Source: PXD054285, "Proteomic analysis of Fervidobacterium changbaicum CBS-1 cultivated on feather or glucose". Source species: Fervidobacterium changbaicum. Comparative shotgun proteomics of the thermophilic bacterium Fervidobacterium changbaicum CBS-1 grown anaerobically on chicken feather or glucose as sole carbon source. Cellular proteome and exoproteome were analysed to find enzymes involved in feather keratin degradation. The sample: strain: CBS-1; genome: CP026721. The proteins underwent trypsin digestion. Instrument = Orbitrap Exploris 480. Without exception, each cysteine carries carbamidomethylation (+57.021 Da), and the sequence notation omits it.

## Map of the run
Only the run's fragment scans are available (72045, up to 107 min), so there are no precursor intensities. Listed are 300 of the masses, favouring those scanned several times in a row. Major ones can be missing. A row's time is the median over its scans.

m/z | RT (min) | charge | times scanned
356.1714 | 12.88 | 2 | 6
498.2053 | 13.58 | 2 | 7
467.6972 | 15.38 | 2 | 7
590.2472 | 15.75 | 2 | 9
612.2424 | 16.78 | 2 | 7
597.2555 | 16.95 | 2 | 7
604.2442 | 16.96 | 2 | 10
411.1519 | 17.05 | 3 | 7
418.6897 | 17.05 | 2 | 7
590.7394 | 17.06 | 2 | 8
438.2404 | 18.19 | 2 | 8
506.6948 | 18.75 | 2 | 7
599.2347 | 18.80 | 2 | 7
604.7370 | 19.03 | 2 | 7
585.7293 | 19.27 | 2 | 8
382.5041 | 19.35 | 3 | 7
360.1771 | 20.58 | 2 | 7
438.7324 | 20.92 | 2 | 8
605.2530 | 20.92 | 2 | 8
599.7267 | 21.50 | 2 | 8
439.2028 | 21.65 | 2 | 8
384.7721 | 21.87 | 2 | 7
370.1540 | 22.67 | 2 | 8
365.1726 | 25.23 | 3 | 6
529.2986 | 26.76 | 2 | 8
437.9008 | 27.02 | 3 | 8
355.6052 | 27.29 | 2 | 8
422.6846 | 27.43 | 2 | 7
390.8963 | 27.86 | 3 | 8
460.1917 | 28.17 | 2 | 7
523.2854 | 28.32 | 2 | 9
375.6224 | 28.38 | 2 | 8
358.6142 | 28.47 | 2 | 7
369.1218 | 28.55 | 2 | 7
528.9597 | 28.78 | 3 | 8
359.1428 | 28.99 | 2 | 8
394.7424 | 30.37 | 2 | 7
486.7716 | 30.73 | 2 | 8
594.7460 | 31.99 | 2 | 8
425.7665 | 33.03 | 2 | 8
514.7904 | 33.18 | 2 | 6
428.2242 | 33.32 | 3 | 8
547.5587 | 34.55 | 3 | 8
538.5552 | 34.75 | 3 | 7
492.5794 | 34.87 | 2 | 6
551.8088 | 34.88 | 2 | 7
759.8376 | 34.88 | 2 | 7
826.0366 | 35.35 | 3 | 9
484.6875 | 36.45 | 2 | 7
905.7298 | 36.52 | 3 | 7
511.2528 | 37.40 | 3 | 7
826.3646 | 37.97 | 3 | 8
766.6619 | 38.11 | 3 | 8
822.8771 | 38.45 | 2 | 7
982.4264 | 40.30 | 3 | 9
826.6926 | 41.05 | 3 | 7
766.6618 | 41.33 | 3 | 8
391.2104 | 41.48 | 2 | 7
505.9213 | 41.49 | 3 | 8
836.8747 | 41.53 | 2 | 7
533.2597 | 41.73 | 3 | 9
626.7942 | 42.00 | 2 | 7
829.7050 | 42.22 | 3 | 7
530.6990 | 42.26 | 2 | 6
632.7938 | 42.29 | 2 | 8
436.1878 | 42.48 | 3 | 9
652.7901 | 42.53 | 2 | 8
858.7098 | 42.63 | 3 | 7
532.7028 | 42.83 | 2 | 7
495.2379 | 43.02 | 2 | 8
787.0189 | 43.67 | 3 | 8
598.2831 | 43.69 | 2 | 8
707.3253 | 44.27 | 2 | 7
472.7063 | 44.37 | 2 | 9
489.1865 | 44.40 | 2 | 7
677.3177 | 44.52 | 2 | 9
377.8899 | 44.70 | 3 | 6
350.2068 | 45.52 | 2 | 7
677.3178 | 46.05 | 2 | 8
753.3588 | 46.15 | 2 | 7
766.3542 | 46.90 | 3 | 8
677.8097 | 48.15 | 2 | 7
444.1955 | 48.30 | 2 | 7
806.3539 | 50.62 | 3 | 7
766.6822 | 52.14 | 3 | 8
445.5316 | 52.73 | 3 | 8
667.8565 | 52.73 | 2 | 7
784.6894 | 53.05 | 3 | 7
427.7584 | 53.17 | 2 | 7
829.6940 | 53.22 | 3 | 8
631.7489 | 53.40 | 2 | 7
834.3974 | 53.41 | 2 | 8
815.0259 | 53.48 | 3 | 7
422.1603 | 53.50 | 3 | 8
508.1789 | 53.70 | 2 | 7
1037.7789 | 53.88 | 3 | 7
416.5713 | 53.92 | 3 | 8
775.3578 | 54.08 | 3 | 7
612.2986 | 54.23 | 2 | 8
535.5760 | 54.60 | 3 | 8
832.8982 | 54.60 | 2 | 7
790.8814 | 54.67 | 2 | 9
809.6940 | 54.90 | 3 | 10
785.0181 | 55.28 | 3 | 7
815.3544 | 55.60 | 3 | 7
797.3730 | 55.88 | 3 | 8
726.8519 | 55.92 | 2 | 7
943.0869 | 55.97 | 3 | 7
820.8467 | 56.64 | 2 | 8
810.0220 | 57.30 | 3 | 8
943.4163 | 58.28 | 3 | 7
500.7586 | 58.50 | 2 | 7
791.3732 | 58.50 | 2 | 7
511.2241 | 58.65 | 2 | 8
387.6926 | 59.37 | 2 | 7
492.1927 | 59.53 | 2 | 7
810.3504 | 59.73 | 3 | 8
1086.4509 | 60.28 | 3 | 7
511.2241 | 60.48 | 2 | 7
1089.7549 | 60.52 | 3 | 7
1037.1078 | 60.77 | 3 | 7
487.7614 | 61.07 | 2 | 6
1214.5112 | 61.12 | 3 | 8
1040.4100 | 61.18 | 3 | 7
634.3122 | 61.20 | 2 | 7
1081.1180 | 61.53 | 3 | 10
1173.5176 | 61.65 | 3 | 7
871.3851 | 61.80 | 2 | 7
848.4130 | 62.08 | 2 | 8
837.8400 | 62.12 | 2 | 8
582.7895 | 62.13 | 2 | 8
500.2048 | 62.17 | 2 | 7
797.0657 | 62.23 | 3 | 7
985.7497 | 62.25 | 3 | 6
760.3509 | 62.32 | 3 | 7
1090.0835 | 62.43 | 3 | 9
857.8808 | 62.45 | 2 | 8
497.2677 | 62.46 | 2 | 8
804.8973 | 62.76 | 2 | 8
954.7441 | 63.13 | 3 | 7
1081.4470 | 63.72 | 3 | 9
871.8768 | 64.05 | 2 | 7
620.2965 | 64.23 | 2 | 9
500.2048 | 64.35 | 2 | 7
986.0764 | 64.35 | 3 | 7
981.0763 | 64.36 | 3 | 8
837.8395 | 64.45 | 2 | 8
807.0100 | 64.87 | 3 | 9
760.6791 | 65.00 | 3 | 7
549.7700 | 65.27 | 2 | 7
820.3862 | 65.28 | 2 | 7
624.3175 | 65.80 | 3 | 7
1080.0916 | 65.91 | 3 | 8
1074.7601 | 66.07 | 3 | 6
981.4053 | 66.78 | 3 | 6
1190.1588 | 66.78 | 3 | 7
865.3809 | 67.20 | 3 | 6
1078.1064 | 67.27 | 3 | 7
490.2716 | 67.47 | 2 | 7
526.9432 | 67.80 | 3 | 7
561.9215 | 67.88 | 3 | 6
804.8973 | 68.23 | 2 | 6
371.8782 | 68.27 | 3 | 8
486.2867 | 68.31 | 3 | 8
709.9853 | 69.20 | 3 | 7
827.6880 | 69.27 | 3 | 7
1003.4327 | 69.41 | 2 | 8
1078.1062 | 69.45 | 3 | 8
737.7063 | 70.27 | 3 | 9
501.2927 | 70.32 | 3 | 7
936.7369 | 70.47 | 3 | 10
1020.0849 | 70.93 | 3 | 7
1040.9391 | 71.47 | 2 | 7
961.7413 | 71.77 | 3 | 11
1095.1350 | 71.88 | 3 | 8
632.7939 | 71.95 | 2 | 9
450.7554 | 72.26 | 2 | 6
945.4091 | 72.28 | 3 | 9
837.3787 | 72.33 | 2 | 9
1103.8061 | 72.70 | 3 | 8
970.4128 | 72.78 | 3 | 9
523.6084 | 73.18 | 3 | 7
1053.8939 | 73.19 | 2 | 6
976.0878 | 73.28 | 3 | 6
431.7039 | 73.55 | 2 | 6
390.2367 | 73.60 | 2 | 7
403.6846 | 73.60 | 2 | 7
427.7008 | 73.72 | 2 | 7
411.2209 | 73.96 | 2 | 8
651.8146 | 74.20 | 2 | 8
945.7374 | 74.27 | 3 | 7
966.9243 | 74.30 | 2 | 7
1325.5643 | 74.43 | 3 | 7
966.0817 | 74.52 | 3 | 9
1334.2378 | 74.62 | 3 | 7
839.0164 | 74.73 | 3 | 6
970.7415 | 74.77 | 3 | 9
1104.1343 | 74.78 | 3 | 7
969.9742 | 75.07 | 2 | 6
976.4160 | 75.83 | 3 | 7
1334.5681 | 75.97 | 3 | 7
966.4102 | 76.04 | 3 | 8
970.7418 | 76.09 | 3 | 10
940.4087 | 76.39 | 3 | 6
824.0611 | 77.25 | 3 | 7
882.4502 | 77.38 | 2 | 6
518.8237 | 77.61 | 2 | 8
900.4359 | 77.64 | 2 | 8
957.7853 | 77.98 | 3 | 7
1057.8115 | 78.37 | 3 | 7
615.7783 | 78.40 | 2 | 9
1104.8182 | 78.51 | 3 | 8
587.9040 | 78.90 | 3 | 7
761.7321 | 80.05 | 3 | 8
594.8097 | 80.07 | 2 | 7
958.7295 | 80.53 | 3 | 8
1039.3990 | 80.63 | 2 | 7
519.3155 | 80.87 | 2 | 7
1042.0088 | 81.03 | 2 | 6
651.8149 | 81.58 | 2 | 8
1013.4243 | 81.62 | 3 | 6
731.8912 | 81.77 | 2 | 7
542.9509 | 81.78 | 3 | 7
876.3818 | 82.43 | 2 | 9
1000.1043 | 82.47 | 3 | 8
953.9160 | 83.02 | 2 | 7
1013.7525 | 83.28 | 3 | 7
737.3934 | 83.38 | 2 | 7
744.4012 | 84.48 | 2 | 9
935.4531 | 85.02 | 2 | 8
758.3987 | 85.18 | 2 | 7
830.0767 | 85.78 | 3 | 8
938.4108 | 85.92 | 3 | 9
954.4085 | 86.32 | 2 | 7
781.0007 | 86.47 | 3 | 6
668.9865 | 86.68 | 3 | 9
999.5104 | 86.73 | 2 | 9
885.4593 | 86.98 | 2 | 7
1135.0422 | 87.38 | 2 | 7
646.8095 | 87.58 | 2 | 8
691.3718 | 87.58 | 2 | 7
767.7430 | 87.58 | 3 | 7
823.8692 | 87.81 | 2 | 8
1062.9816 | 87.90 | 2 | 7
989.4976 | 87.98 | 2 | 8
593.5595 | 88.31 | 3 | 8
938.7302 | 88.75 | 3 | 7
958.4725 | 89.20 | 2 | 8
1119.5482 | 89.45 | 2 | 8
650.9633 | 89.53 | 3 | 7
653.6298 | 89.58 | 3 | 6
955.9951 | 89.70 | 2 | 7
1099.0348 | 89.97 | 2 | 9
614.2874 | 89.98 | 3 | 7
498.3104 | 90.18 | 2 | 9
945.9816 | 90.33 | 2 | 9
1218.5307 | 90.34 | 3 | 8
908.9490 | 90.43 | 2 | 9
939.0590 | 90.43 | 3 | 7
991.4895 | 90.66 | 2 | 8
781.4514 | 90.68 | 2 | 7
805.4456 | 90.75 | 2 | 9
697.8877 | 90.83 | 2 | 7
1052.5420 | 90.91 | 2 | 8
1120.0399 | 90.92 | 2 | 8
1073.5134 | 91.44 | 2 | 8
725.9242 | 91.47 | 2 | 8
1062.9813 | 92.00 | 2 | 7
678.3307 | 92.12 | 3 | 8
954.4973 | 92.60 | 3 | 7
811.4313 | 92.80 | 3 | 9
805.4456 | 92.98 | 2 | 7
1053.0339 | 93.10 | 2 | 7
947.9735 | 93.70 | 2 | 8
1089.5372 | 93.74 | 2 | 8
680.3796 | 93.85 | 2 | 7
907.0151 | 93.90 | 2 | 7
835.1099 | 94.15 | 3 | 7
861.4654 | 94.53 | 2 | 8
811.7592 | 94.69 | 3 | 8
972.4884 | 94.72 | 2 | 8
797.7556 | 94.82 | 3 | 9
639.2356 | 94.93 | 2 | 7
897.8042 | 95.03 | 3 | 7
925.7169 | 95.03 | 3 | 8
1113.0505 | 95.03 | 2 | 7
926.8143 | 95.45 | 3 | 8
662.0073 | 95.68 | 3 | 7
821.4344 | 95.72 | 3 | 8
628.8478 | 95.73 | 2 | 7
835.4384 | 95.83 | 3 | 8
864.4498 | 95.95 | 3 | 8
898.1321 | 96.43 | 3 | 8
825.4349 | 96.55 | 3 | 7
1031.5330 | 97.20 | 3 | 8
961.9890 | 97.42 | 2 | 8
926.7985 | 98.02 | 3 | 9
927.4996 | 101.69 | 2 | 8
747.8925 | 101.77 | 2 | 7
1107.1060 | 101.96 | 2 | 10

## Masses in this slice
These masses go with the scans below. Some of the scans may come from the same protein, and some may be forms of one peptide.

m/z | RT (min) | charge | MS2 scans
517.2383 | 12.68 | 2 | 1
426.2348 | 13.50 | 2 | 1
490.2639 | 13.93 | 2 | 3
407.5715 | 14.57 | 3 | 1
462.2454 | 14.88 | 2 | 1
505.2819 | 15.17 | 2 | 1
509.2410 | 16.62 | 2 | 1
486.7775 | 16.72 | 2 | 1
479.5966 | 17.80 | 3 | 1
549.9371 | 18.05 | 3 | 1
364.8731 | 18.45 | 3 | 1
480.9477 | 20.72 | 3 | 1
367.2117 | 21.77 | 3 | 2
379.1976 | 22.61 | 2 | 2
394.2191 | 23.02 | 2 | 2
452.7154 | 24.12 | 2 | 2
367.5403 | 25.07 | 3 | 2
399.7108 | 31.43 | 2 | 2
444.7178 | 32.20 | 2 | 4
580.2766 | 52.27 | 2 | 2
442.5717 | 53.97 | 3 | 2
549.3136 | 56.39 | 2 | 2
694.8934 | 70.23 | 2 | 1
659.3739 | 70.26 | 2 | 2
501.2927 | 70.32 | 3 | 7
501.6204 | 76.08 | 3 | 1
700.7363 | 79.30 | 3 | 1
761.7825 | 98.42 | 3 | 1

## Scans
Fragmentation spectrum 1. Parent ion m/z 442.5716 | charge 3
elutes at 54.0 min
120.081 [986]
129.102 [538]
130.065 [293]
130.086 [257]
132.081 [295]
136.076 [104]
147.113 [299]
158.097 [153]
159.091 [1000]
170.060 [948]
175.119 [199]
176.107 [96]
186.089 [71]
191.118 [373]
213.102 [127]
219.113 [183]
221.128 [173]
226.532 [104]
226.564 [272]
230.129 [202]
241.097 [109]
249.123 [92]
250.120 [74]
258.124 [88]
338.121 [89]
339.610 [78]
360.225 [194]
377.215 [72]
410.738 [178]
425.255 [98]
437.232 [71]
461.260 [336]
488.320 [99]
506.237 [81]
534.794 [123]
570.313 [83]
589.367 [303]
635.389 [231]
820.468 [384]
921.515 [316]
Ranking:
* WAFTGQFKGGVK (confidence 99%)
Fragment assignments:
147.113 y(1)
360.225 y(4)
488.320 y(5)
635.389 y(6)
820.468 y(8)
410.738 y(8)²⁺
921.515 y(9)
461.260 y(9)²⁺
534.794 y(10)²⁺
570.313 y(11)²⁺
258.124 b(2)
506.237 b(4)
129.102 y(1)-H2O
130.086 y(1)-NH3
230.129 a(2)
186.089 internal GQ
191.118 internal AF-CO
219.113 internal AF
221.128 internal FT-CO
249.123 internal FT
120.081 imm F
159.091 imm W

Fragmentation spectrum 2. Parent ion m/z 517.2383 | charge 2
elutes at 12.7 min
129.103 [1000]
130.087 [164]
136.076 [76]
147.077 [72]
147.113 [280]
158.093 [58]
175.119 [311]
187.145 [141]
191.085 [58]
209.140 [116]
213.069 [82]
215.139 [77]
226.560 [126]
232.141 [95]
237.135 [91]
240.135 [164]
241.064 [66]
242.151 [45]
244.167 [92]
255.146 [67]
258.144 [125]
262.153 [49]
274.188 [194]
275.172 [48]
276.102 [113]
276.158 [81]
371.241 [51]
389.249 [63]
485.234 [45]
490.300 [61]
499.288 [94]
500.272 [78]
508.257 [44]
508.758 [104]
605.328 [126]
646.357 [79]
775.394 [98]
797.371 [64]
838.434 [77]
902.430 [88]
Ranking:
* MSEM(+15.99)KYTK (confidence 85%)
* none of these (confidence 15%)
Fragment assignments:
147.113 y(1)
902.430 y(7)
129.103 y(1)-H2O
130.087 y(1)-NH3
797.371 y(6)-H2O
838.434 y(7)-CH4SO
191.085 a(2)
136.076 imm Y

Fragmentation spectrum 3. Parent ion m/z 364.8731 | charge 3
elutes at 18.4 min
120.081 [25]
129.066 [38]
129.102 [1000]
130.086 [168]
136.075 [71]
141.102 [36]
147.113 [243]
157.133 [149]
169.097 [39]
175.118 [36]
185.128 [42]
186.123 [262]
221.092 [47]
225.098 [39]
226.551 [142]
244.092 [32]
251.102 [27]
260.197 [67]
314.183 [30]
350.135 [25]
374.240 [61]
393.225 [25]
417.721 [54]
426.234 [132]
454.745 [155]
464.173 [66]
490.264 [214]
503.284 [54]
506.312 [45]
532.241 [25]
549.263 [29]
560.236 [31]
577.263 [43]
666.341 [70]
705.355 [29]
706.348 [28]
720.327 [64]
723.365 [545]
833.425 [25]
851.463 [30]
Ranking:
* LAGKGYENIK (confidence 99%)
Fragment assignments:
147.113 y(1)
260.197 y(2)
374.240 y(3)
503.284 y(4)
666.341 y(5)
723.365 y(6)
851.463 y(7)
426.234 y(7)²⁺
454.745 y(8)²⁺
490.264 y(9)²⁺
185.128 b(2)
129.102 y(1)-H2O
130.086 y(1)-NH3
705.355 y(6)-H2O
417.721 y(7)-NH3²⁺
157.133 a(2)
129.066 internal AG
186.123 internal GK
221.092 internal GY
244.092 internal EN
314.183 internal AGKG
350.135 internal GYE
136.075 imm Y

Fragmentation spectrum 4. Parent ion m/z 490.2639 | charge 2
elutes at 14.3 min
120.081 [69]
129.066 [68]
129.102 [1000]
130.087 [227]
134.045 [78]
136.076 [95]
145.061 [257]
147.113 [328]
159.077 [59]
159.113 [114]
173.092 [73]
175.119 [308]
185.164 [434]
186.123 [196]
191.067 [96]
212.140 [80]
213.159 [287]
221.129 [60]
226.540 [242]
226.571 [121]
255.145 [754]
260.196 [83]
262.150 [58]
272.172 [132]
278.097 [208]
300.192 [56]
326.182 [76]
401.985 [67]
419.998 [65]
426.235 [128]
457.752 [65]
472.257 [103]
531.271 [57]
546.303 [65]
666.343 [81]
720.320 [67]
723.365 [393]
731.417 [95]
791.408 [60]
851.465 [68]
Compared with scan 3, this peptide measures about 113.08 Da lighter. Shared peaks include scan 3's y(1), y(2), y(5), y(6), y(7) and y(7)²⁺.
Ranking:
* AGKGYENIK (confidence 99%)
Fragment assignments:
147.113 y(1)
260.196 y(2)
666.343 y(5)
723.365 y(6)
851.465 y(7)
426.235 y(7)²⁺
129.066 b(2)
720.320 b(7)
129.102 y(1)-H2O
130.087 y(1)-NH3
136.076 imm Y

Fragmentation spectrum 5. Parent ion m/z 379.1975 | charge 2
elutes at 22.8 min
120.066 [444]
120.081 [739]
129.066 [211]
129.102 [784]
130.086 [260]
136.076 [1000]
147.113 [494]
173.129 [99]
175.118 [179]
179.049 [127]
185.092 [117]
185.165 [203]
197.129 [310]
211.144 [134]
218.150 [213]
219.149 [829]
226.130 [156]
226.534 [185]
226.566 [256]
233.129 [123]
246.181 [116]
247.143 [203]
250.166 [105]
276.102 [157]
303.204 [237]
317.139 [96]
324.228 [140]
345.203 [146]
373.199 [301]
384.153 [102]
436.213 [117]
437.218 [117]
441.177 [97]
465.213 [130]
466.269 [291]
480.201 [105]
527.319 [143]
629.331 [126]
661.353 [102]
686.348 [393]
Ranking:
* AGYYGVK (confidence 99%)
Fragment assignments:
147.113 y(1)
246.181 y(2)
303.204 y(3)
466.269 y(4)
629.331 y(5)
686.348 y(6)
129.066 b(2)
129.102 y(1)-H2O
130.086 y(1)-NH3
384.153 internal GYY
441.177 internal GYYG
136.076 imm Y

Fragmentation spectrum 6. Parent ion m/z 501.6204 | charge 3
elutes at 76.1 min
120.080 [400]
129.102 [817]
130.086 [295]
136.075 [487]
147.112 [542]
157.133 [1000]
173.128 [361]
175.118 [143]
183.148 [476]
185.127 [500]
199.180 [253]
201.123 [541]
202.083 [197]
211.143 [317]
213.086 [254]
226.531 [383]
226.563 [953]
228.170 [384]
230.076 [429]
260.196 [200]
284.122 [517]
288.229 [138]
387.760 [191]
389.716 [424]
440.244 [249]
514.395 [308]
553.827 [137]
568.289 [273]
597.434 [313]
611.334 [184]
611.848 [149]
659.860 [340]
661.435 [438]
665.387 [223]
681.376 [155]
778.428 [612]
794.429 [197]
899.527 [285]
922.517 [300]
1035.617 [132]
Ranking:
* LAPN(+0.98)ALKELEYLK (confidence 98%)
Fragment assignments:
147.112 y(1)
260.196 y(2)
665.387 y(5)
794.429 y(6)
922.517 y(7)
1035.617 y(8)
553.827 y(9)²⁺
611.334 y(10)²⁺
659.860 y(11)²⁺
440.244 y(11)³⁺
185.127 b(2)
129.102 y(1)-H2O
130.086 y(1)-NH3
157.133 a(2)
284.122 internal APN(+0.98)
136.075 imm Y

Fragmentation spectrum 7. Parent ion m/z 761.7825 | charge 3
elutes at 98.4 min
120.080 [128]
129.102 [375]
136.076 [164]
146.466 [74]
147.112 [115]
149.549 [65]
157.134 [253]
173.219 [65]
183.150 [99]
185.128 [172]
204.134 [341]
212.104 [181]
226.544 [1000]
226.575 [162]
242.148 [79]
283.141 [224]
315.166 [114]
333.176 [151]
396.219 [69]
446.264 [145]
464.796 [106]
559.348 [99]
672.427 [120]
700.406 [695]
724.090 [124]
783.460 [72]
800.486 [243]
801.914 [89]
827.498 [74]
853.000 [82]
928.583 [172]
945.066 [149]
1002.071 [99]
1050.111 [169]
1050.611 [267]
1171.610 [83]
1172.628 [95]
Against scan 6, this peptide measures about 780.49 Da heavier. The peaks in common include scan 6's b(2) and y(1). Moved by the same mass, divided by the ion's charge: scan 6's y(11)²⁺ to 1050.111 (y(18)²⁺ here), y(11)³⁺ to 700.406 (y(18)³⁺ here).
Ranking:
* LAPNALKELEYLKQLIIEGK (confidence 99%)
Fragment assignments:
147.112 y(1)
204.134 y(2)
333.176 y(3)
446.264 y(4)
559.348 y(5)
672.427 y(6)
800.486 y(7)
928.583 y(8)
464.796 y(8)²⁺
1050.111 y(18)²⁺
700.406 y(18)³⁺
724.090 y(19)³⁺
185.128 b(2)
396.219 b(4)
129.102 y(1)-H2O
315.166 y(3)-H2O
783.460 y(7)-NH3
157.134 a(2)
283.141 internal APN
136.076 imm Y
1050.611 y(18)²⁺ iso1

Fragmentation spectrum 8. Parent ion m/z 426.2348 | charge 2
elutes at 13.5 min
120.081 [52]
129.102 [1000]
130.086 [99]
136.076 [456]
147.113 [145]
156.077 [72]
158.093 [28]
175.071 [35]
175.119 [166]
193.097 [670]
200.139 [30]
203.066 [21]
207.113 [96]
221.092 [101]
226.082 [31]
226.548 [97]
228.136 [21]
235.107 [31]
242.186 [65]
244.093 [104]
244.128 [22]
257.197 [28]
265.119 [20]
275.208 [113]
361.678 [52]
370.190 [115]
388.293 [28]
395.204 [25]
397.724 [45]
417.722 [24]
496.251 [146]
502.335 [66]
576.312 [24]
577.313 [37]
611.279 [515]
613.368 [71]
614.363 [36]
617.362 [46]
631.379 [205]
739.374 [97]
Ranking:
* GYENIKK (confidence 95%)
Fragment assignments:
147.113 y(1)
275.208 y(2)
388.293 y(3)
502.335 y(4)
631.379 y(5)
397.724 y(6)²⁺
221.092 b(2)
129.102 y(1)-H2O
130.086 y(1)-NH3
257.197 y(2)-H2O
613.368 y(5)-H2O
193.097 a(2)
417.722 parent-NH3²⁺
200.139 internal NI-CO
226.082 internal EN-H2O
228.136 internal NI
242.186 internal IK
244.093 internal EN
136.076 imm Y

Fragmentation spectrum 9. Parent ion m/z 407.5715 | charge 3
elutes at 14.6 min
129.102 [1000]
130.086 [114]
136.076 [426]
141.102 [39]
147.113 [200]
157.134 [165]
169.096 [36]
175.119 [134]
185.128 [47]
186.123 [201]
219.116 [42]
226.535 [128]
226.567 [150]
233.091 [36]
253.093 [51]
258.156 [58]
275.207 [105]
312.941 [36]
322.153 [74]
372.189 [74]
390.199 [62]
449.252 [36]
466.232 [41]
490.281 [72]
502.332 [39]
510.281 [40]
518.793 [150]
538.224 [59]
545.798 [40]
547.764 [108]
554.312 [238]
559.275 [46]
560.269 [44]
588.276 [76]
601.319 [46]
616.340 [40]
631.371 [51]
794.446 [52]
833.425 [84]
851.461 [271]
Compared with scan 3, this peptide measures about 128.10 Da heavier. Shared peaks include that scan's b(2) and y(1). Shifted by that mass, divided by the ion's charge: scan 3's y(3) to 502.332 (y(4) here), y(4) to 631.371 (y(5) here), y(5) to 794.446 (y(6) here), y(6) to 851.461 (y(7) here), y(7)²⁺ to 490.281 (y(8)²⁺ here).
Ranking:
* LAGKGYENIKK (confidence 99%)
Fragment assignments:
147.113 y(1)
275.207 y(2)
502.332 y(4)
631.371 y(5)
794.446 y(6)
851.461 y(7)
490.281 y(8)²⁺
518.793 y(9)²⁺
554.312 y(10)²⁺
185.128 b(2)
129.102 y(1)-H2O
130.086 y(1)-NH3
510.281 y(9)-NH3²⁺
545.798 y(10)-NH3²⁺
157.134 a(2)
186.123 internal GK
136.076 imm Y

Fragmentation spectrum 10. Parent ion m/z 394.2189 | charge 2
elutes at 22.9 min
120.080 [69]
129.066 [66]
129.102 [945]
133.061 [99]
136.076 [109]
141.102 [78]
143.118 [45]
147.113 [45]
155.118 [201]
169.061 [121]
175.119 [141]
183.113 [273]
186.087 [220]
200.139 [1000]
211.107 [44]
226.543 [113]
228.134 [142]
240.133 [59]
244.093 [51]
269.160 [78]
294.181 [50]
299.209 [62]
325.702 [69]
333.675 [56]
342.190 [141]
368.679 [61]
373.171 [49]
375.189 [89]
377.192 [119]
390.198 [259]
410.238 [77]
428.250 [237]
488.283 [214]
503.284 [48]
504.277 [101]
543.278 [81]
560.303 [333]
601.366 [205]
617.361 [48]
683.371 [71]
Ranking:
* NLGLKEN (confidence 95%)
Fragment assignments:
133.061 y(1)
390.198 y(3)
503.284 y(4)
560.303 y(5)
228.134 b(2)
244.093 y(2)-H2O
373.171 y(3)-NH3
543.278 y(5)-NH3
211.107 b(2)-NH3
200.139 a(2)
299.209 internal GLK
428.250 internal GLKE

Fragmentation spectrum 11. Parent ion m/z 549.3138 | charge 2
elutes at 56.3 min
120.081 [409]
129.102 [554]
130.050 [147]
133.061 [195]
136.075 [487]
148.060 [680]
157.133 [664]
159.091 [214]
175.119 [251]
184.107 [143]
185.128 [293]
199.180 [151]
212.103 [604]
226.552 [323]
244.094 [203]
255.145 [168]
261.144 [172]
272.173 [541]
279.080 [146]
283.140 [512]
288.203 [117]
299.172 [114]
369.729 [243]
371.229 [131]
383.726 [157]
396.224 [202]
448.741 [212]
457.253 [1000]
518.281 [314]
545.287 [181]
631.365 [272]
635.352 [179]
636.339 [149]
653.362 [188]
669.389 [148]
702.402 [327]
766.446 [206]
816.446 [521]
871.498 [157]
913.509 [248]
Against scan 7, this peptide measures about 1185.71 Da lighter. The peaks in common include scan 7's b(2) and b(4). Moved by the same mass, divided by the ion's charge: scan 7's y(18)²⁺ to 457.253 (y(8)²⁺ here).
Ranking:
* LAPNALKELE (confidence 99%)
Fragment assignments:
148.060 y(1)
261.144 y(2)
518.281 y(4)
631.365 y(5)
702.402 y(6)
816.446 y(7)
457.253 y(8)²⁺
185.128 b(2)
396.224 b(4)
130.050 y(1)-H2O
448.741 y(8)-NH3²⁺
157.133 a(2)
184.107 internal PN-CO
212.103 internal PN
283.140 internal APN
299.172 internal NAL
371.229 internal LKE
653.362 internal PNALKE

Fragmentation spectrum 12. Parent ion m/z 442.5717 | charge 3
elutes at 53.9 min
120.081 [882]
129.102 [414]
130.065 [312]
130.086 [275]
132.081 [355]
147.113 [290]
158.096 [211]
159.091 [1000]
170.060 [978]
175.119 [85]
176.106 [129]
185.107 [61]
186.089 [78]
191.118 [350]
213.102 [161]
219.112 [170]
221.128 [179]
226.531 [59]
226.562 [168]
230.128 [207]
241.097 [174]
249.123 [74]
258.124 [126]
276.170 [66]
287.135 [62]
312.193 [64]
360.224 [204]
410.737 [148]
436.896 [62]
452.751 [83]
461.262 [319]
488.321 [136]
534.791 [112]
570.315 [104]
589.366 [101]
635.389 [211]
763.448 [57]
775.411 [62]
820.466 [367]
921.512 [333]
Same precursor as scan 1 and at about the same time. The peaks in common include that scan's y(5), y(6), y(8), y(8)²⁺, y(9), y(9)²⁺, y(10)²⁺ and y(11)²⁺.
Ranking:
* WAFTGQFKGGVK (confidence 99%)
Fragment assignments:
147.113 y(1)
360.224 y(4)
488.321 y(5)
635.389 y(6)
763.448 y(7)
820.466 y(8)
410.737 y(8)²⁺
921.512 y(9)
461.262 y(9)²⁺
534.791 y(10)²⁺
570.315 y(11)²⁺
258.124 b(2)
129.102 y(1)-H2O
130.086 y(1)-NH3
452.751 y(9)-NH3²⁺
230.128 a(2)
436.896 parent-NH3³⁺
186.089 internal GQ
191.118 internal AF-CO
219.112 internal AF
221.128 internal FT-CO
249.123 internal FT
276.170 internal FK
287.135 internal TGQ
120.081 imm F
159.091 imm W

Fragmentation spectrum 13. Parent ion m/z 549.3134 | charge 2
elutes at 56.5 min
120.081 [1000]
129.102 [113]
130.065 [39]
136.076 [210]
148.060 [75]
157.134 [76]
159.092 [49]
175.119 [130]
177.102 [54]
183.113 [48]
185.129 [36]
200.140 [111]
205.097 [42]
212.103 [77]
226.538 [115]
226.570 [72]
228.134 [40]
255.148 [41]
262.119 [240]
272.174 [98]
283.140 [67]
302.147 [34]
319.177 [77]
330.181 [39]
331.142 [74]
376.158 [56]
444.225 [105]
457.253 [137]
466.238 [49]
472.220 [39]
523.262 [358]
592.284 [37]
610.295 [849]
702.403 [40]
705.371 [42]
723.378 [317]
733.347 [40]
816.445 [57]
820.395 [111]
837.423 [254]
Same precursor as scan 11 and at about the same time. Shared peaks include scan 11's b(2), y(1), y(6), y(7) and y(8)²⁺.
Ranking:
* LAPNALKELE (confidence 75%)
* none of these (confidence 25%)
Fragment assignments:
148.060 y(1)
702.403 y(6)
816.445 y(7)
457.253 y(8)²⁺
185.129 b(2)
157.134 a(2)

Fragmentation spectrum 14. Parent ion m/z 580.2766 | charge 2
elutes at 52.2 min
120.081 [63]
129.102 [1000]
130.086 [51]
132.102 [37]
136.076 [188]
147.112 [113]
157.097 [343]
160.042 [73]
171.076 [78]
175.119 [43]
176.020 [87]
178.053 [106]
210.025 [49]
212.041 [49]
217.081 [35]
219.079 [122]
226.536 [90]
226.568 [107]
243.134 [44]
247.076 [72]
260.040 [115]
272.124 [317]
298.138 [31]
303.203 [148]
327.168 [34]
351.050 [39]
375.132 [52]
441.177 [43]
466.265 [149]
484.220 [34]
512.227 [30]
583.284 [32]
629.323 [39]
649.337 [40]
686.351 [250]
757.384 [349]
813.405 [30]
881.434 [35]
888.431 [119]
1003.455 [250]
Relative to scan 5, the neutral mass is about 402.16 Da heavier. Recurring here: that scan's y(1), y(3), y(4), y(5) and y(6).
Ranking:
* GVDMAGYYGVK (confidence 99%)
Fragment assignments:
147.112 y(1)
303.203 y(3)
466.265 y(4)
629.323 y(5)
686.351 y(6)
757.384 y(7)
888.431 y(8)
1003.455 y(9)
157.097 b(2)
272.124 b(3)
130.086 y(1)-NH3
129.102 a(2)
219.079 internal DM-CO
247.076 internal DM
375.132 internal DMAG
441.177 internal GYYG
136.076 imm Y

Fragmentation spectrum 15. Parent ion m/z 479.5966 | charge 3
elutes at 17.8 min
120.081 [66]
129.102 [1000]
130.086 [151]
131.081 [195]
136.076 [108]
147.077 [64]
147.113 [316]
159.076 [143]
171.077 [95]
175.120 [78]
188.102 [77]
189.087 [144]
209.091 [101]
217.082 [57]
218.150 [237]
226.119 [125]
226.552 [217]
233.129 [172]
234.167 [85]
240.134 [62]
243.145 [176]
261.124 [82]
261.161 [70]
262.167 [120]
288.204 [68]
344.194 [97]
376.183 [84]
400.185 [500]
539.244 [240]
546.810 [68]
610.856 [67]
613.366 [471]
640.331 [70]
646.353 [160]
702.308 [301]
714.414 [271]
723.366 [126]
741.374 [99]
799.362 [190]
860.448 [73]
Ranking:
* SEKLAGKGYENIK (confidence 90%)
Fragment assignments:
147.113 y(1)
723.366 y(6)
546.810 y(10)²⁺
610.856 y(11)²⁺
217.082 b(2)
714.414 b(7)
129.102 y(1)-H2O
130.086 y(1)-NH3
189.087 a(2)
136.076 imm Y

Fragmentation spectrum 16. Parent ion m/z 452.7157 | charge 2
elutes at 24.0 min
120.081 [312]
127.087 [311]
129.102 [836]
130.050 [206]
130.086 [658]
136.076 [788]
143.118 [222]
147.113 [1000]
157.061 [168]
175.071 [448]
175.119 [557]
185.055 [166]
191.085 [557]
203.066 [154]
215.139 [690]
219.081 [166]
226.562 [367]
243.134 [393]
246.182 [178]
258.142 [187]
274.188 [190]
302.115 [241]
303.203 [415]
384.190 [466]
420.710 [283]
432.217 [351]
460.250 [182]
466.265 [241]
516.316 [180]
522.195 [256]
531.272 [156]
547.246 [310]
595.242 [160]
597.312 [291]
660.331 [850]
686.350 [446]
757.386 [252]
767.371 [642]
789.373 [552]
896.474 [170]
Relative to scan 5, the neutral mass is about 147.04 Da heavier. The peaks in common include that scan's y(1), y(2), y(3), y(4) and y(6).
Ranking:
* M(+15.99)AGYYGVK (confidence 99%)
Fragment assignments:
147.113 y(1)
246.182 y(2)
303.203 y(3)
466.265 y(4)
686.350 y(6)
757.386 y(7)
219.081 b(2)
129.102 y(1)-H2O
130.086 y(1)-NH3
191.085 a(2)
136.076 imm Y

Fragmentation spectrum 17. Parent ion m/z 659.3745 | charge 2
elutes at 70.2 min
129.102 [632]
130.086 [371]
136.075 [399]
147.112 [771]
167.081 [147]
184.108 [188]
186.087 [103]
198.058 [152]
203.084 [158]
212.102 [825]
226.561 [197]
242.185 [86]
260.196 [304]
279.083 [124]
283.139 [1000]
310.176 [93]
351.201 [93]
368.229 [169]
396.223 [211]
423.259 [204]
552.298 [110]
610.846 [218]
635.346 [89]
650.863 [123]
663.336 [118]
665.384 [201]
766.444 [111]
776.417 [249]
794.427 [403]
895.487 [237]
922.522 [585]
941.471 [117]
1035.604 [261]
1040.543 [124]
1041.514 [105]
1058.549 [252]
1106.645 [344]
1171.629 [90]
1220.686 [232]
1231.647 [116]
Compared with scan 6, the neutral mass is about 185.10 Da lighter. Recurring here: that scan's y(1), y(2), y(5), y(6), y(7) and y(8).
Ranking:
* PNALKELEYLK (confidence 99%)
Fragment assignments:
147.112 y(1)
260.196 y(2)
423.259 y(3)
552.298 y(4)
665.384 y(5)
794.427 y(6)
922.522 y(7)
1035.604 y(8)
1106.645 y(9)
1220.686 y(10)
610.846 y(10)²⁺
212.102 b(2)
283.139 b(3)
396.223 b(4)
766.444 b(7)
895.487 b(8)
1058.549 b(9)
1171.629 b(10)
129.102 y(1)-H2O
130.086 y(1)-NH3
242.185 y(2)-H2O
776.417 y(6)-H2O
635.346 b(6)-H2O
1040.543 b(9)-H2O
1041.514 b(9)-NH3
184.108 a(2)
368.229 a(4)
650.863 parent-NH3²⁺
186.087 internal NA
136.075 imm Y

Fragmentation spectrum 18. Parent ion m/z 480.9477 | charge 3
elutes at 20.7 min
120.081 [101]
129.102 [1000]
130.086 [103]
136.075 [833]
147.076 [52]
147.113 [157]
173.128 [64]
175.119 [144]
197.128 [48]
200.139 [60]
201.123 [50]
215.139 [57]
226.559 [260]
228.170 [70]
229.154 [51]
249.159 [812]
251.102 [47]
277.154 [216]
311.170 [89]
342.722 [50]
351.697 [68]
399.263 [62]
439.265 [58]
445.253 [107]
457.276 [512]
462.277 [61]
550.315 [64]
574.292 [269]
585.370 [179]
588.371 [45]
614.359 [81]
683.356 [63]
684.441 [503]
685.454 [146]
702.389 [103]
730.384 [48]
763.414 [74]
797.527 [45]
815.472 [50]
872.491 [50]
Ranking:
* GGVKNLGLKENGVR (confidence 90%)
Fragment assignments:
175.119 y(1)
445.253 y(4)
574.292 y(5)
702.389 y(6)
351.697 y(6)²⁺
815.472 y(7)
872.491 y(8)
550.315 y(10)²⁺
614.359 y(11)²⁺

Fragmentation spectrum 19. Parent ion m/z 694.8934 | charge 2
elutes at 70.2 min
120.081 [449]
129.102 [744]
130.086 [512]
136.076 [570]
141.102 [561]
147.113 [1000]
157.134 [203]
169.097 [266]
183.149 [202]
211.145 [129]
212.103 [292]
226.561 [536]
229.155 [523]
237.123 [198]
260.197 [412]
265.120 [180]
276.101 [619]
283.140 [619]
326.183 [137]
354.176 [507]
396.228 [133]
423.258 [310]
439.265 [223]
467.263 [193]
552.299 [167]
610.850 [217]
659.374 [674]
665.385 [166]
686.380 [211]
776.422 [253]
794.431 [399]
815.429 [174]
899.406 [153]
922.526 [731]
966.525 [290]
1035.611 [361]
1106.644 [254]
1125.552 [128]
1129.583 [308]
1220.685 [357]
Against scan 17, the neutral mass is about 71.04 Da heavier. Recurring here: scan 17's y(4), y(5), y(6), y(7), y(8), y(9), y(10) and y(10)²⁺. Moved by the same mass: that scan's b(2) to 283.140 (b(3) here), b(3) to 354.176 (b(4) here), b(4) to 467.263 (b(5) here), b(8) to 966.525 (b(9) here), b(9) to 1129.583 (b(10) here).
Ranking:
* APNALKELEYLK (confidence 99%)
Fragment assignments:
147.113 y(1)
260.197 y(2)
423.258 y(3)
552.299 y(4)
665.385 y(5)
794.431 y(6)
922.526 y(7)
1035.611 y(8)
1106.644 y(9)
1220.685 y(10)
610.850 y(10)²⁺
659.374 y(11)²⁺
169.097 b(2)
283.140 b(3)
354.176 b(4)
467.263 b(5)
966.525 b(9)
1129.583 b(10)
129.102 y(1)-H2O
130.086 y(1)-NH3
776.422 y(6)-H2O
141.102 a(2)
326.183 a(4)
439.265 a(5)
686.380 parent-NH3²⁺
212.103 internal PN
136.076 imm Y

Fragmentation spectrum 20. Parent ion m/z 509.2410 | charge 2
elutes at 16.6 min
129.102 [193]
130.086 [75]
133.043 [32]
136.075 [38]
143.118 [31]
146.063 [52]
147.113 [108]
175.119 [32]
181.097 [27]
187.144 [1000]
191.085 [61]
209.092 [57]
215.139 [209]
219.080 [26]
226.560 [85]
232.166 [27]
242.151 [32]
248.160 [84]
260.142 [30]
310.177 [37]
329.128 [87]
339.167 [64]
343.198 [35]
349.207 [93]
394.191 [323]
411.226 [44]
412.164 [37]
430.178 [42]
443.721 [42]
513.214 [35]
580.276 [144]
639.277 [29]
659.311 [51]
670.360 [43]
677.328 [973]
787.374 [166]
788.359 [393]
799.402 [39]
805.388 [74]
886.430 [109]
Ranking:
* MSEMKYTK (confidence 99%)
Fragment assignments:
147.113 y(1)
248.160 y(2)
411.226 y(3)
670.360 y(5)
799.402 y(6)
886.430 y(7)
443.721 y(7)²⁺
219.080 b(2)
129.102 y(1)-H2O
130.086 y(1)-NH3
191.085 a(2)
136.075 imm Y

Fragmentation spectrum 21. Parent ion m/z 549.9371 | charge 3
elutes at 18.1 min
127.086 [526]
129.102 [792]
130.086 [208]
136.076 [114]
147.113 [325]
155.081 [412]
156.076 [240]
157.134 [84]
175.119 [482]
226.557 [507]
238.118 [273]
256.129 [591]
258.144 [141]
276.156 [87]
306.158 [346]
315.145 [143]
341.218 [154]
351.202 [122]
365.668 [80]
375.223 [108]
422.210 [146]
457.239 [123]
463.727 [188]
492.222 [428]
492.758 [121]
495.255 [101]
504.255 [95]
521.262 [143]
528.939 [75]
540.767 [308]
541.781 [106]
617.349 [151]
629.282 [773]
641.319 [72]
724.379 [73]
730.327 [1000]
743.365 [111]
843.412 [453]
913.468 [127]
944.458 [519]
Ranking:
* M(+15.99)SEM(+15.99)KYTKEIVEK (confidence 90%)
Fragment assignments:
147.113 y(1)
276.156 y(2)
375.223 y(3)
617.349 y(5)
129.102 y(1)-H2O
130.086 y(1)-NH3
258.144 y(2)-H2O
136.076 imm Y

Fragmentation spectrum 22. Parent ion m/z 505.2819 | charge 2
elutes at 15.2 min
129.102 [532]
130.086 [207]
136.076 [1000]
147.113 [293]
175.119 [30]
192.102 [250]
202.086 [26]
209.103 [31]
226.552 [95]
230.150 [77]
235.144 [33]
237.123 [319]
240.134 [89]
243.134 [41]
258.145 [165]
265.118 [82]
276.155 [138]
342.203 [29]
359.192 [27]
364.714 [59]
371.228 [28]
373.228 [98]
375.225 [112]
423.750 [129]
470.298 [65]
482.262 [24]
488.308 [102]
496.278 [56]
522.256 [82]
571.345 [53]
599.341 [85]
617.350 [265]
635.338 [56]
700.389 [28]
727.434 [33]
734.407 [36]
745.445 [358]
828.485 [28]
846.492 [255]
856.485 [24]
Relative to scan 21, the neutral mass is about 638.24 Da lighter. The peaks in common include scan 21's y(1), y(2), y(3) and y(5).
Ranking:
* YTKEIVEK (confidence 99%)
Fragment assignments:
147.113 y(1)
276.155 y(2)
375.225 y(3)
488.308 y(4)
617.350 y(5)
745.445 y(6)
373.228 y(6)²⁺
846.492 y(7)
423.750 y(7)²⁺
265.118 b(2)
522.256 b(4)
635.338 b(5)
734.407 b(6)
129.102 y(1)-H2O
130.086 y(1)-NH3
258.145 y(2)-H2O
470.298 y(4)-H2O
599.341 y(5)-H2O
727.434 y(6)-H2O
364.714 y(6)-NH3²⁺
828.485 y(7)-H2O
359.192 b(6)-NH3²⁺
237.123 a(2)
496.278 parent-H2O²⁺
230.150 internal TK
243.134 internal EI
342.203 internal EIV
371.228 internal KEI
136.076 imm Y

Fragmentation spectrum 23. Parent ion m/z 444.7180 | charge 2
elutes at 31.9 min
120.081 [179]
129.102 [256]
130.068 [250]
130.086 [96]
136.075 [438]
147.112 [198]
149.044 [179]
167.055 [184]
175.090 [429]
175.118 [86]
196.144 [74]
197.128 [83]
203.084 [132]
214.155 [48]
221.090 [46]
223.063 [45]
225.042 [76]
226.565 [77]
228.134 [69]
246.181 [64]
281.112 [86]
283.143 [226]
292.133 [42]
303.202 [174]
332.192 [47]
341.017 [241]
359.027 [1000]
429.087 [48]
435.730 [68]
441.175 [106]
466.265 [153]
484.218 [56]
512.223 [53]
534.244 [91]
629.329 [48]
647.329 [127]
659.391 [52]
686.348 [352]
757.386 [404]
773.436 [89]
Compared with scan 16, the neutral mass is about 16.00 Da lighter. Recurring here: scan 16's y(1), y(2), y(3), y(4), y(6) and y(7). Shifted by that mass: scan 16's b(2) to 203.084.
Ranking:
* MAGYYGVK (confidence 99%)
Fragment assignments:
147.112 y(1)
246.181 y(2)
303.202 y(3)
466.265 y(4)
629.329 y(5)
686.348 y(6)
757.386 y(7)
203.084 b(2)
129.102 y(1)-H2O
130.086 y(1)-NH3
175.090 a(2)
441.175 internal GYYG
136.075 imm Y

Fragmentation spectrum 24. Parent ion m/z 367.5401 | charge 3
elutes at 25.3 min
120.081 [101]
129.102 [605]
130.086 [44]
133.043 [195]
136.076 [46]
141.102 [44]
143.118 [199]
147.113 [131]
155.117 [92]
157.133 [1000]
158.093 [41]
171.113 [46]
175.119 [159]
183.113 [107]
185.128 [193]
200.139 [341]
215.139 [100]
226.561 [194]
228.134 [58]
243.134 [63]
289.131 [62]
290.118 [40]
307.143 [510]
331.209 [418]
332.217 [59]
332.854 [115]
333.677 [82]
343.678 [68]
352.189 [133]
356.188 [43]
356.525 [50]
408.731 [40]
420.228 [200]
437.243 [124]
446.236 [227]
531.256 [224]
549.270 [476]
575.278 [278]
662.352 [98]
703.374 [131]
Relative to scan 10, this peptide measures about 313.18 Da heavier. Shared peaks include that scan's b(2). Shifted by that mass: that scan's y(1) to 446.236 (y(4) here), y(3) to 703.374 (y(6) here).
Ranking:
* NLGLKEN(+0.98)GVR (confidence 99%)
Fragment assignments:
175.119 y(1)
331.209 y(3)
446.236 y(4)
575.278 y(5)
703.374 y(6)
352.189 y(6)²⁺
408.731 y(7)²⁺
437.243 y(8)²⁺
228.134 b(2)
158.093 y(1)-NH3
343.678 y(6)-NH3²⁺
200.139 a(2)

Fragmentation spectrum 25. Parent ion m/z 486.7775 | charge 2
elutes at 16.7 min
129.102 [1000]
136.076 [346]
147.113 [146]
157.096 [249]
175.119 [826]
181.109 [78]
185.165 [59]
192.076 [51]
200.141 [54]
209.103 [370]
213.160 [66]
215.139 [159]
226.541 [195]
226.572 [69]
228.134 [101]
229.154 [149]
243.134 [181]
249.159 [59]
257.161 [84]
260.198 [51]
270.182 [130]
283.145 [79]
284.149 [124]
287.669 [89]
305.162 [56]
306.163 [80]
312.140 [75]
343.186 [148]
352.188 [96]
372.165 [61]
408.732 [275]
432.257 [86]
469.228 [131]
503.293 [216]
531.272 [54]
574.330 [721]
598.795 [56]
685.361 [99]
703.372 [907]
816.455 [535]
Ranking:
* GVIEAAKER (confidence 99%)
Fragment assignments:
175.119 y(1)
432.257 y(3)
503.293 y(4)
574.330 y(5)
287.669 y(5)²⁺
703.372 y(6)
352.188 y(6)²⁺
816.455 y(7)
408.732 y(7)²⁺
157.096 b(2)
270.182 b(3)
685.361 y(6)-H2O
343.186 y(6)-H2O²⁺
129.102 a(2)
185.165 internal VI-CO
200.141 internal AK
213.160 internal VI
215.139 internal IE-CO
243.134 internal IE

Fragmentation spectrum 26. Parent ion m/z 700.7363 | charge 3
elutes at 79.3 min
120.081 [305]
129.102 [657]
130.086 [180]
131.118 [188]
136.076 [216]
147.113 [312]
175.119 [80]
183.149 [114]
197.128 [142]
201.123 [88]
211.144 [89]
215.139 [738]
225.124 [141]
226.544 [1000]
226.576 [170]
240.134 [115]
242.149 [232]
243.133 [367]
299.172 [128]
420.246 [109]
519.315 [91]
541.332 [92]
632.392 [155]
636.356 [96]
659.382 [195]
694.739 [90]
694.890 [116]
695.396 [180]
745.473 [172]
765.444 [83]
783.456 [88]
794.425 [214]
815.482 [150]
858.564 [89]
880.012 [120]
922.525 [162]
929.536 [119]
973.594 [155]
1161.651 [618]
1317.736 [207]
Relative to scan 19, this peptide measures about 711.41 Da heavier. Shared peaks include that scan's y(1), y(6), y(7) and y(11)²⁺.
Ranking:
* EIVEKLAPNALKELEYLK (confidence 90%)
Fragment assignments:
147.113 y(1)
794.425 y(6)
922.525 y(7)
1317.736 y(11)
659.382 y(11)²⁺
694.890 y(12)²⁺
815.482 y(14)²⁺
880.012 y(15)²⁺
929.536 y(16)²⁺
243.133 b(2)
783.456 b(7)
129.102 y(1)-H2O
130.086 y(1)-NH3
225.124 b(2)-H2O
695.396 b(6)-NH3
765.444 b(7)-H2O
1161.651 b(11)-NH3
215.139 a(2)
694.739 parent-H2O³⁺
299.172 internal NAL
136.076 imm Y

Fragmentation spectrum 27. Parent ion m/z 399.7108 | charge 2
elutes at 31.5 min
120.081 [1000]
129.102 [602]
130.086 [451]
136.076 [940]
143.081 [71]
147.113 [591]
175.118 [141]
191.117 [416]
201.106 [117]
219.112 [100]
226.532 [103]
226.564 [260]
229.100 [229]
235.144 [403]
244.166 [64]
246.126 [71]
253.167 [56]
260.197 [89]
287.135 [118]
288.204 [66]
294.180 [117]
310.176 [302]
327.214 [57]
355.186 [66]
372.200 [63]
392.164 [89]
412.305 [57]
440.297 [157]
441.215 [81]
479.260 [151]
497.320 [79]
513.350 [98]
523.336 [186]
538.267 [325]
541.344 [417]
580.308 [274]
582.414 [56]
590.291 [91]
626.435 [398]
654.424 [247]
Ranking:
* AFTGQFK (confidence 90%)
Fragment assignments:
147.113 y(1)
294.180 y(2)
479.260 y(4)
580.308 y(5)
219.112 b(2)
129.102 y(1)-H2O
130.086 y(1)-NH3
355.186 y(6)-H2O²⁺
191.117 a(2)
287.135 internal TGQ
120.081 imm F

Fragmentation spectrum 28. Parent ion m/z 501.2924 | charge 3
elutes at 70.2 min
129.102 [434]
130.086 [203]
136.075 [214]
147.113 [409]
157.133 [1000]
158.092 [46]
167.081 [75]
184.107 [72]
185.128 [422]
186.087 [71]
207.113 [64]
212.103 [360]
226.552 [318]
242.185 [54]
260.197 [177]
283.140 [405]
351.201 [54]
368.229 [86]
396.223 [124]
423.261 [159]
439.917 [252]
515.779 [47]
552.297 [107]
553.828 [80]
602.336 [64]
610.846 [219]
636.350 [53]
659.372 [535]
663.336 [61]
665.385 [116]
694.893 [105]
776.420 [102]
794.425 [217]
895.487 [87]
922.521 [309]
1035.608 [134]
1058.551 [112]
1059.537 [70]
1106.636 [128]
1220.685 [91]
Relative to scan 6, this peptide measures about 0.98 Da lighter. The peaks in common include scan 6's b(2), y(1), y(2), y(5), y(6), y(7), y(8) and y(9)²⁺. Shifted by that mass, divided by the ion's charge: scan 6's y(10)²⁺ to 610.846, y(11)²⁺ to 659.372, y(11)³⁺ to 439.917.
Ranking:
* LAPNALKELEYLK (confidence 99%)
Fragment assignments:
147.113 y(1)
260.197 y(2)
423.261 y(3)
552.297 y(4)
665.385 y(5)
794.425 y(6)
922.521 y(7)
1035.608 y(8)
1106.636 y(9)
553.828 y(9)²⁺
1220.685 y(10)
610.846 y(10)²⁺
659.372 y(11)²⁺
439.917 y(11)³⁺
694.893 y(12)²⁺
185.128 b(2)
396.223 b(4)
129.102 y(1)-H2O
130.086 y(1)-NH3
242.185 y(2)-H2O
776.420 y(6)-H2O
602.336 y(10)-NH3²⁺
157.133 a(2)
368.229 a(4)
158.092 internal NA-CO
184.107 internal PN-CO
186.087 internal NA
212.103 internal PN
283.140 internal APN
136.075 imm Y

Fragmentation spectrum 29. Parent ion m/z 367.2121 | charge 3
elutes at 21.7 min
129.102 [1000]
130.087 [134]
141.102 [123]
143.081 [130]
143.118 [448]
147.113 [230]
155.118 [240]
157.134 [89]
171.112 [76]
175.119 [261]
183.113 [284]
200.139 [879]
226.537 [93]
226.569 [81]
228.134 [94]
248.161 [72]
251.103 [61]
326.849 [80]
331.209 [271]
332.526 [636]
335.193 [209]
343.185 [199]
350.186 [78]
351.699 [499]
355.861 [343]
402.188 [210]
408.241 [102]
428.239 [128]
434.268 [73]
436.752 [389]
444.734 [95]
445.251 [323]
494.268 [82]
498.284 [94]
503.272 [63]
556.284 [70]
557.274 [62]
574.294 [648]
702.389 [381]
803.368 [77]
Against scan 24, this peptide measures about 0.98 Da lighter. Recurring here: that scan's b(2), y(1) and y(3). Shifted by that mass, divided by the ion's charge: that scan's y(4) to 445.251, y(5) to 574.294, y(6) to 702.389, y(6)²⁺ to 351.699, y(7)²⁺ to 408.241.
Ranking:
* NLGLKENGVR (confidence 99%)
Fragment assignments:
175.119 y(1)
331.209 y(3)
445.251 y(4)
574.294 y(5)
702.389 y(6)
351.699 y(6)²⁺
408.241 y(7)²⁺
436.752 y(8)²⁺
228.134 b(2)
556.284 y(5)-H2O
343.185 y(6)-NH3²⁺
428.239 y(8)-NH3²⁺
200.139 a(2)
143.118 internal LG-CO
171.112 internal LG

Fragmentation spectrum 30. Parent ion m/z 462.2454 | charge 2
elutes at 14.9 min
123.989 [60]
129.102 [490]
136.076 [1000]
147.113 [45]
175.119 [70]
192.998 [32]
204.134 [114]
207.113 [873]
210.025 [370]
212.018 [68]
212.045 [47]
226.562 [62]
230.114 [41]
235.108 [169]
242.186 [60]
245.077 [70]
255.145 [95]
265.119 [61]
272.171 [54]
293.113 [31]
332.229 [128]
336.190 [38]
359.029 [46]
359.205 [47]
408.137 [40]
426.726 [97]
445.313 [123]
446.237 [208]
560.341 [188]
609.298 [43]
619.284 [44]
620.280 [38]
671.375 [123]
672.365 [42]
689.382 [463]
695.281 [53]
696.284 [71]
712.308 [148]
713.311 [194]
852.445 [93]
Ranking:
* AYEDLKGK (confidence 99%)
Fragment assignments:
147.113 y(1)
204.134 y(2)
332.229 y(3)
445.313 y(4)
560.341 y(5)
689.382 y(6)
852.445 y(7)
426.726 y(7)²⁺
235.108 b(2)
129.102 y(1)-H2O
671.375 y(6)-H2O
336.190 y(6)-H2O²⁺
207.113 a(2)
242.186 internal LK
245.077 internal ED
265.119 internal YE-CO
293.113 internal YE
408.137 internal YED
136.076 imm Y

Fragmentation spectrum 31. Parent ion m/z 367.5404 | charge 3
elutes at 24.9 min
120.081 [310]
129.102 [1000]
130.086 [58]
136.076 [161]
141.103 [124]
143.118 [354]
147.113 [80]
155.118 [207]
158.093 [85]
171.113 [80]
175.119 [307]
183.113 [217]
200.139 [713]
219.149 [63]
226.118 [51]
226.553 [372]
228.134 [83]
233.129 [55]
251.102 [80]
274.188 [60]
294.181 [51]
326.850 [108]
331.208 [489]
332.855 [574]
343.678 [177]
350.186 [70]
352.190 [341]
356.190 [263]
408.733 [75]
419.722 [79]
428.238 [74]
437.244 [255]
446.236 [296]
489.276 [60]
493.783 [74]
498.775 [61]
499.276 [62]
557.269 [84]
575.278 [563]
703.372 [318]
The same precursor as scan 24 and at about the same time. Recurring here: scan 24's y(1), y(3), y(4), y(5), y(6), y(6)²⁺, y(7)²⁺ and y(8)²⁺.
Ranking:
* NLGLKEN(+0.98)GVR (confidence 99%)
Fragment assignments:
175.119 y(1)
274.188 y(2)
331.208 y(3)
446.236 y(4)
575.278 y(5)
703.372 y(6)
352.190 y(6)²⁺
408.733 y(7)²⁺
437.244 y(8)²⁺
493.783 y(9)²⁺
228.134 b(2)
158.093 y(1)-NH3
557.269 y(5)-H2O
343.678 y(6)-NH3²⁺
428.238 y(8)-H2O²⁺
200.139 a(2)
143.118 internal LG-CO
171.113 internal LG

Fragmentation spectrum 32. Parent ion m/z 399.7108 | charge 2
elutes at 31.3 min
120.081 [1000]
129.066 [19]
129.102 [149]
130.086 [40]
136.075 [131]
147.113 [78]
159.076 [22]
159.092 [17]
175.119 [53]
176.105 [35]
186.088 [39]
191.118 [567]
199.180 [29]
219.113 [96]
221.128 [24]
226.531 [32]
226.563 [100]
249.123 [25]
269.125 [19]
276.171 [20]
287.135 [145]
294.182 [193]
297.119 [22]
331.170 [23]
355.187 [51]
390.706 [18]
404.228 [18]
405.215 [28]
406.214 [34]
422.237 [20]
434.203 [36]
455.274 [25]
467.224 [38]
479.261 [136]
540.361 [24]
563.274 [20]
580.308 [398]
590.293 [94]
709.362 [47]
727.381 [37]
The same precursor as scan 27 and at about the same time. The peaks in common include scan 27's b(2), y(1), y(2), y(4) and y(5).
Ranking:
* AFTGQFK (confidence 99%)
Fragment assignments:
147.113 y(1)
294.182 y(2)
422.237 y(3)
479.261 y(4)
580.308 y(5)
727.381 y(6)
219.113 b(2)
129.102 y(1)-H2O
130.086 y(1)-NH3
276.171 y(2)-H2O
404.228 y(3)-H2O
405.215 y(3)-NH3
709.362 y(6)-H2O
355.187 y(6)-H2O²⁺
191.118 a(2)
390.706 parent-H2O²⁺
159.076 internal TG
186.088 internal GQ
221.128 internal FT-CO
249.123 internal FT
269.125 internal TGQ-H2O
287.135 internal TGQ
434.203 internal FTGQ
120.081 imm F

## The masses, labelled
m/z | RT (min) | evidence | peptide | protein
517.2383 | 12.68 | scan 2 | MSEM(+15.99)KYTK | BMP family ABC transporter substrate-binding protein (A0ABX5QT34)
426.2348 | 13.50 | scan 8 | GYENIKK | BMP family ABC transporter substrate-binding protein (A0ABX5QT34)
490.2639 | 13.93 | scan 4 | AGKGYENIK | BMP family ABC transporter substrate-binding protein (A0ABX5QT34)
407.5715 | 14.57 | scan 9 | LAGKGYENIKK | BMP family ABC transporter substrate-binding protein (A0ABX5QT34)
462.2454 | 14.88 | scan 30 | AYEDLKGK | BMP family ABC transporter substrate-binding protein (A0ABX5QT34)
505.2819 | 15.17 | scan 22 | YTKEIVEK | BMP family ABC transporter substrate-binding protein (A0ABX5QT34)
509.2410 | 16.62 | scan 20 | MSEMKYTK | BMP family ABC transporter substrate-binding protein (A0ABX5QT34)
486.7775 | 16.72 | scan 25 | GVIEAAKER | BMP family ABC transporter substrate-binding protein (A0ABX5QT34)
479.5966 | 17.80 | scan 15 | SEKLAGKGYENIK | BMP family ABC transporter substrate-binding protein (A0ABX5QT34)
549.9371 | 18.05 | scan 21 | M(+15.99)SEM(+15.99)KYTKEIVEK | BMP family ABC transporter substrate-binding protein (A0ABX5QT34)
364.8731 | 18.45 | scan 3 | LAGKGYENIK | BMP family ABC transporter substrate-binding protein (A0ABX5QT34)
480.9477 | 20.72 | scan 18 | GGVKNLGLKENGVR | BMP family ABC transporter substrate-binding protein (A0ABX5QT34)
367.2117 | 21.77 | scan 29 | NLGLKENGVR | BMP family ABC transporter substrate-binding protein (A0ABX5QT34)
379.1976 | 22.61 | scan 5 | AGYYGVK | BMP family ABC transporter substrate-binding protein (A0ABX5QT34)
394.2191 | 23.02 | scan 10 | NLGLKEN | BMP family ABC transporter substrate-binding protein (A0ABX5QT34)
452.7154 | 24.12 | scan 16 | M(+15.99)AGYYGVK | BMP family ABC transporter substrate-binding protein (A0ABX5QT34)
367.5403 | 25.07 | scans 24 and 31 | NLGLKEN(+0.98)GVR | BMP family ABC transporter substrate-binding protein (A0ABX5QT34)
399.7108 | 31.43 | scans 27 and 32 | AFTGQFK | BMP family ABC transporter substrate-binding protein (A0ABX5QT34)
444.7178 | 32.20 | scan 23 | MAGYYGVK | BMP family ABC transporter substrate-binding protein (A0ABX5QT34)
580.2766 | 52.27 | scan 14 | GVDMAGYYGVK | BMP family ABC transporter substrate-binding protein (A0ABX5QT34)
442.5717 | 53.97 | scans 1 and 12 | WAFTGQFKGGVK | BMP family ABC transporter substrate-binding protein (A0ABX5QT34)
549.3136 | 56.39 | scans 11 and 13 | LAPNALKELE | BMP family ABC transporter substrate-binding protein (A0ABX5QT34)
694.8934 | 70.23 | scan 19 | APNALKELEYLK | BMP family ABC transporter substrate-binding protein (A0ABX5QT34)
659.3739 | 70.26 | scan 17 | PNALKELEYLK | BMP family ABC transporter substrate-binding protein (A0ABX5QT34)
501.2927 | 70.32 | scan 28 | LAPNALKELEYLK | BMP family ABC transporter substrate-binding protein (A0ABX5QT34)
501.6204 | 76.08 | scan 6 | LAPN(+0.98)ALKELEYLK | BMP family ABC transporter substrate-binding protein (A0ABX5QT34)
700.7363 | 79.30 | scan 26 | EIVEKLAPNALKELEYLK | BMP family ABC transporter substrate-binding protein (A0ABX5QT34)
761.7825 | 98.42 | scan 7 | LAPNALKELEYLKQLIIEGK | BMP family ABC transporter substrate-binding protein (A0ABX5QT34)

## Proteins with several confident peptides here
- Scans 1, 2, 3, 4, 5, 6, 7, 8, 9, 10, 11, 12, 14, 15, 16, 17, 18, 19, 20, 21, 22, 23, 24, 25, 26, 27, 28, 29, 30, 31 and 32: 24 peptides of BMP family ABC transporter substrate-binding protein (CBS1_08005, A0ABX5QT34). These scans cover residues 175-182, 225-247 and 280-345 of its 367 residues. Scan 13 may belong here too.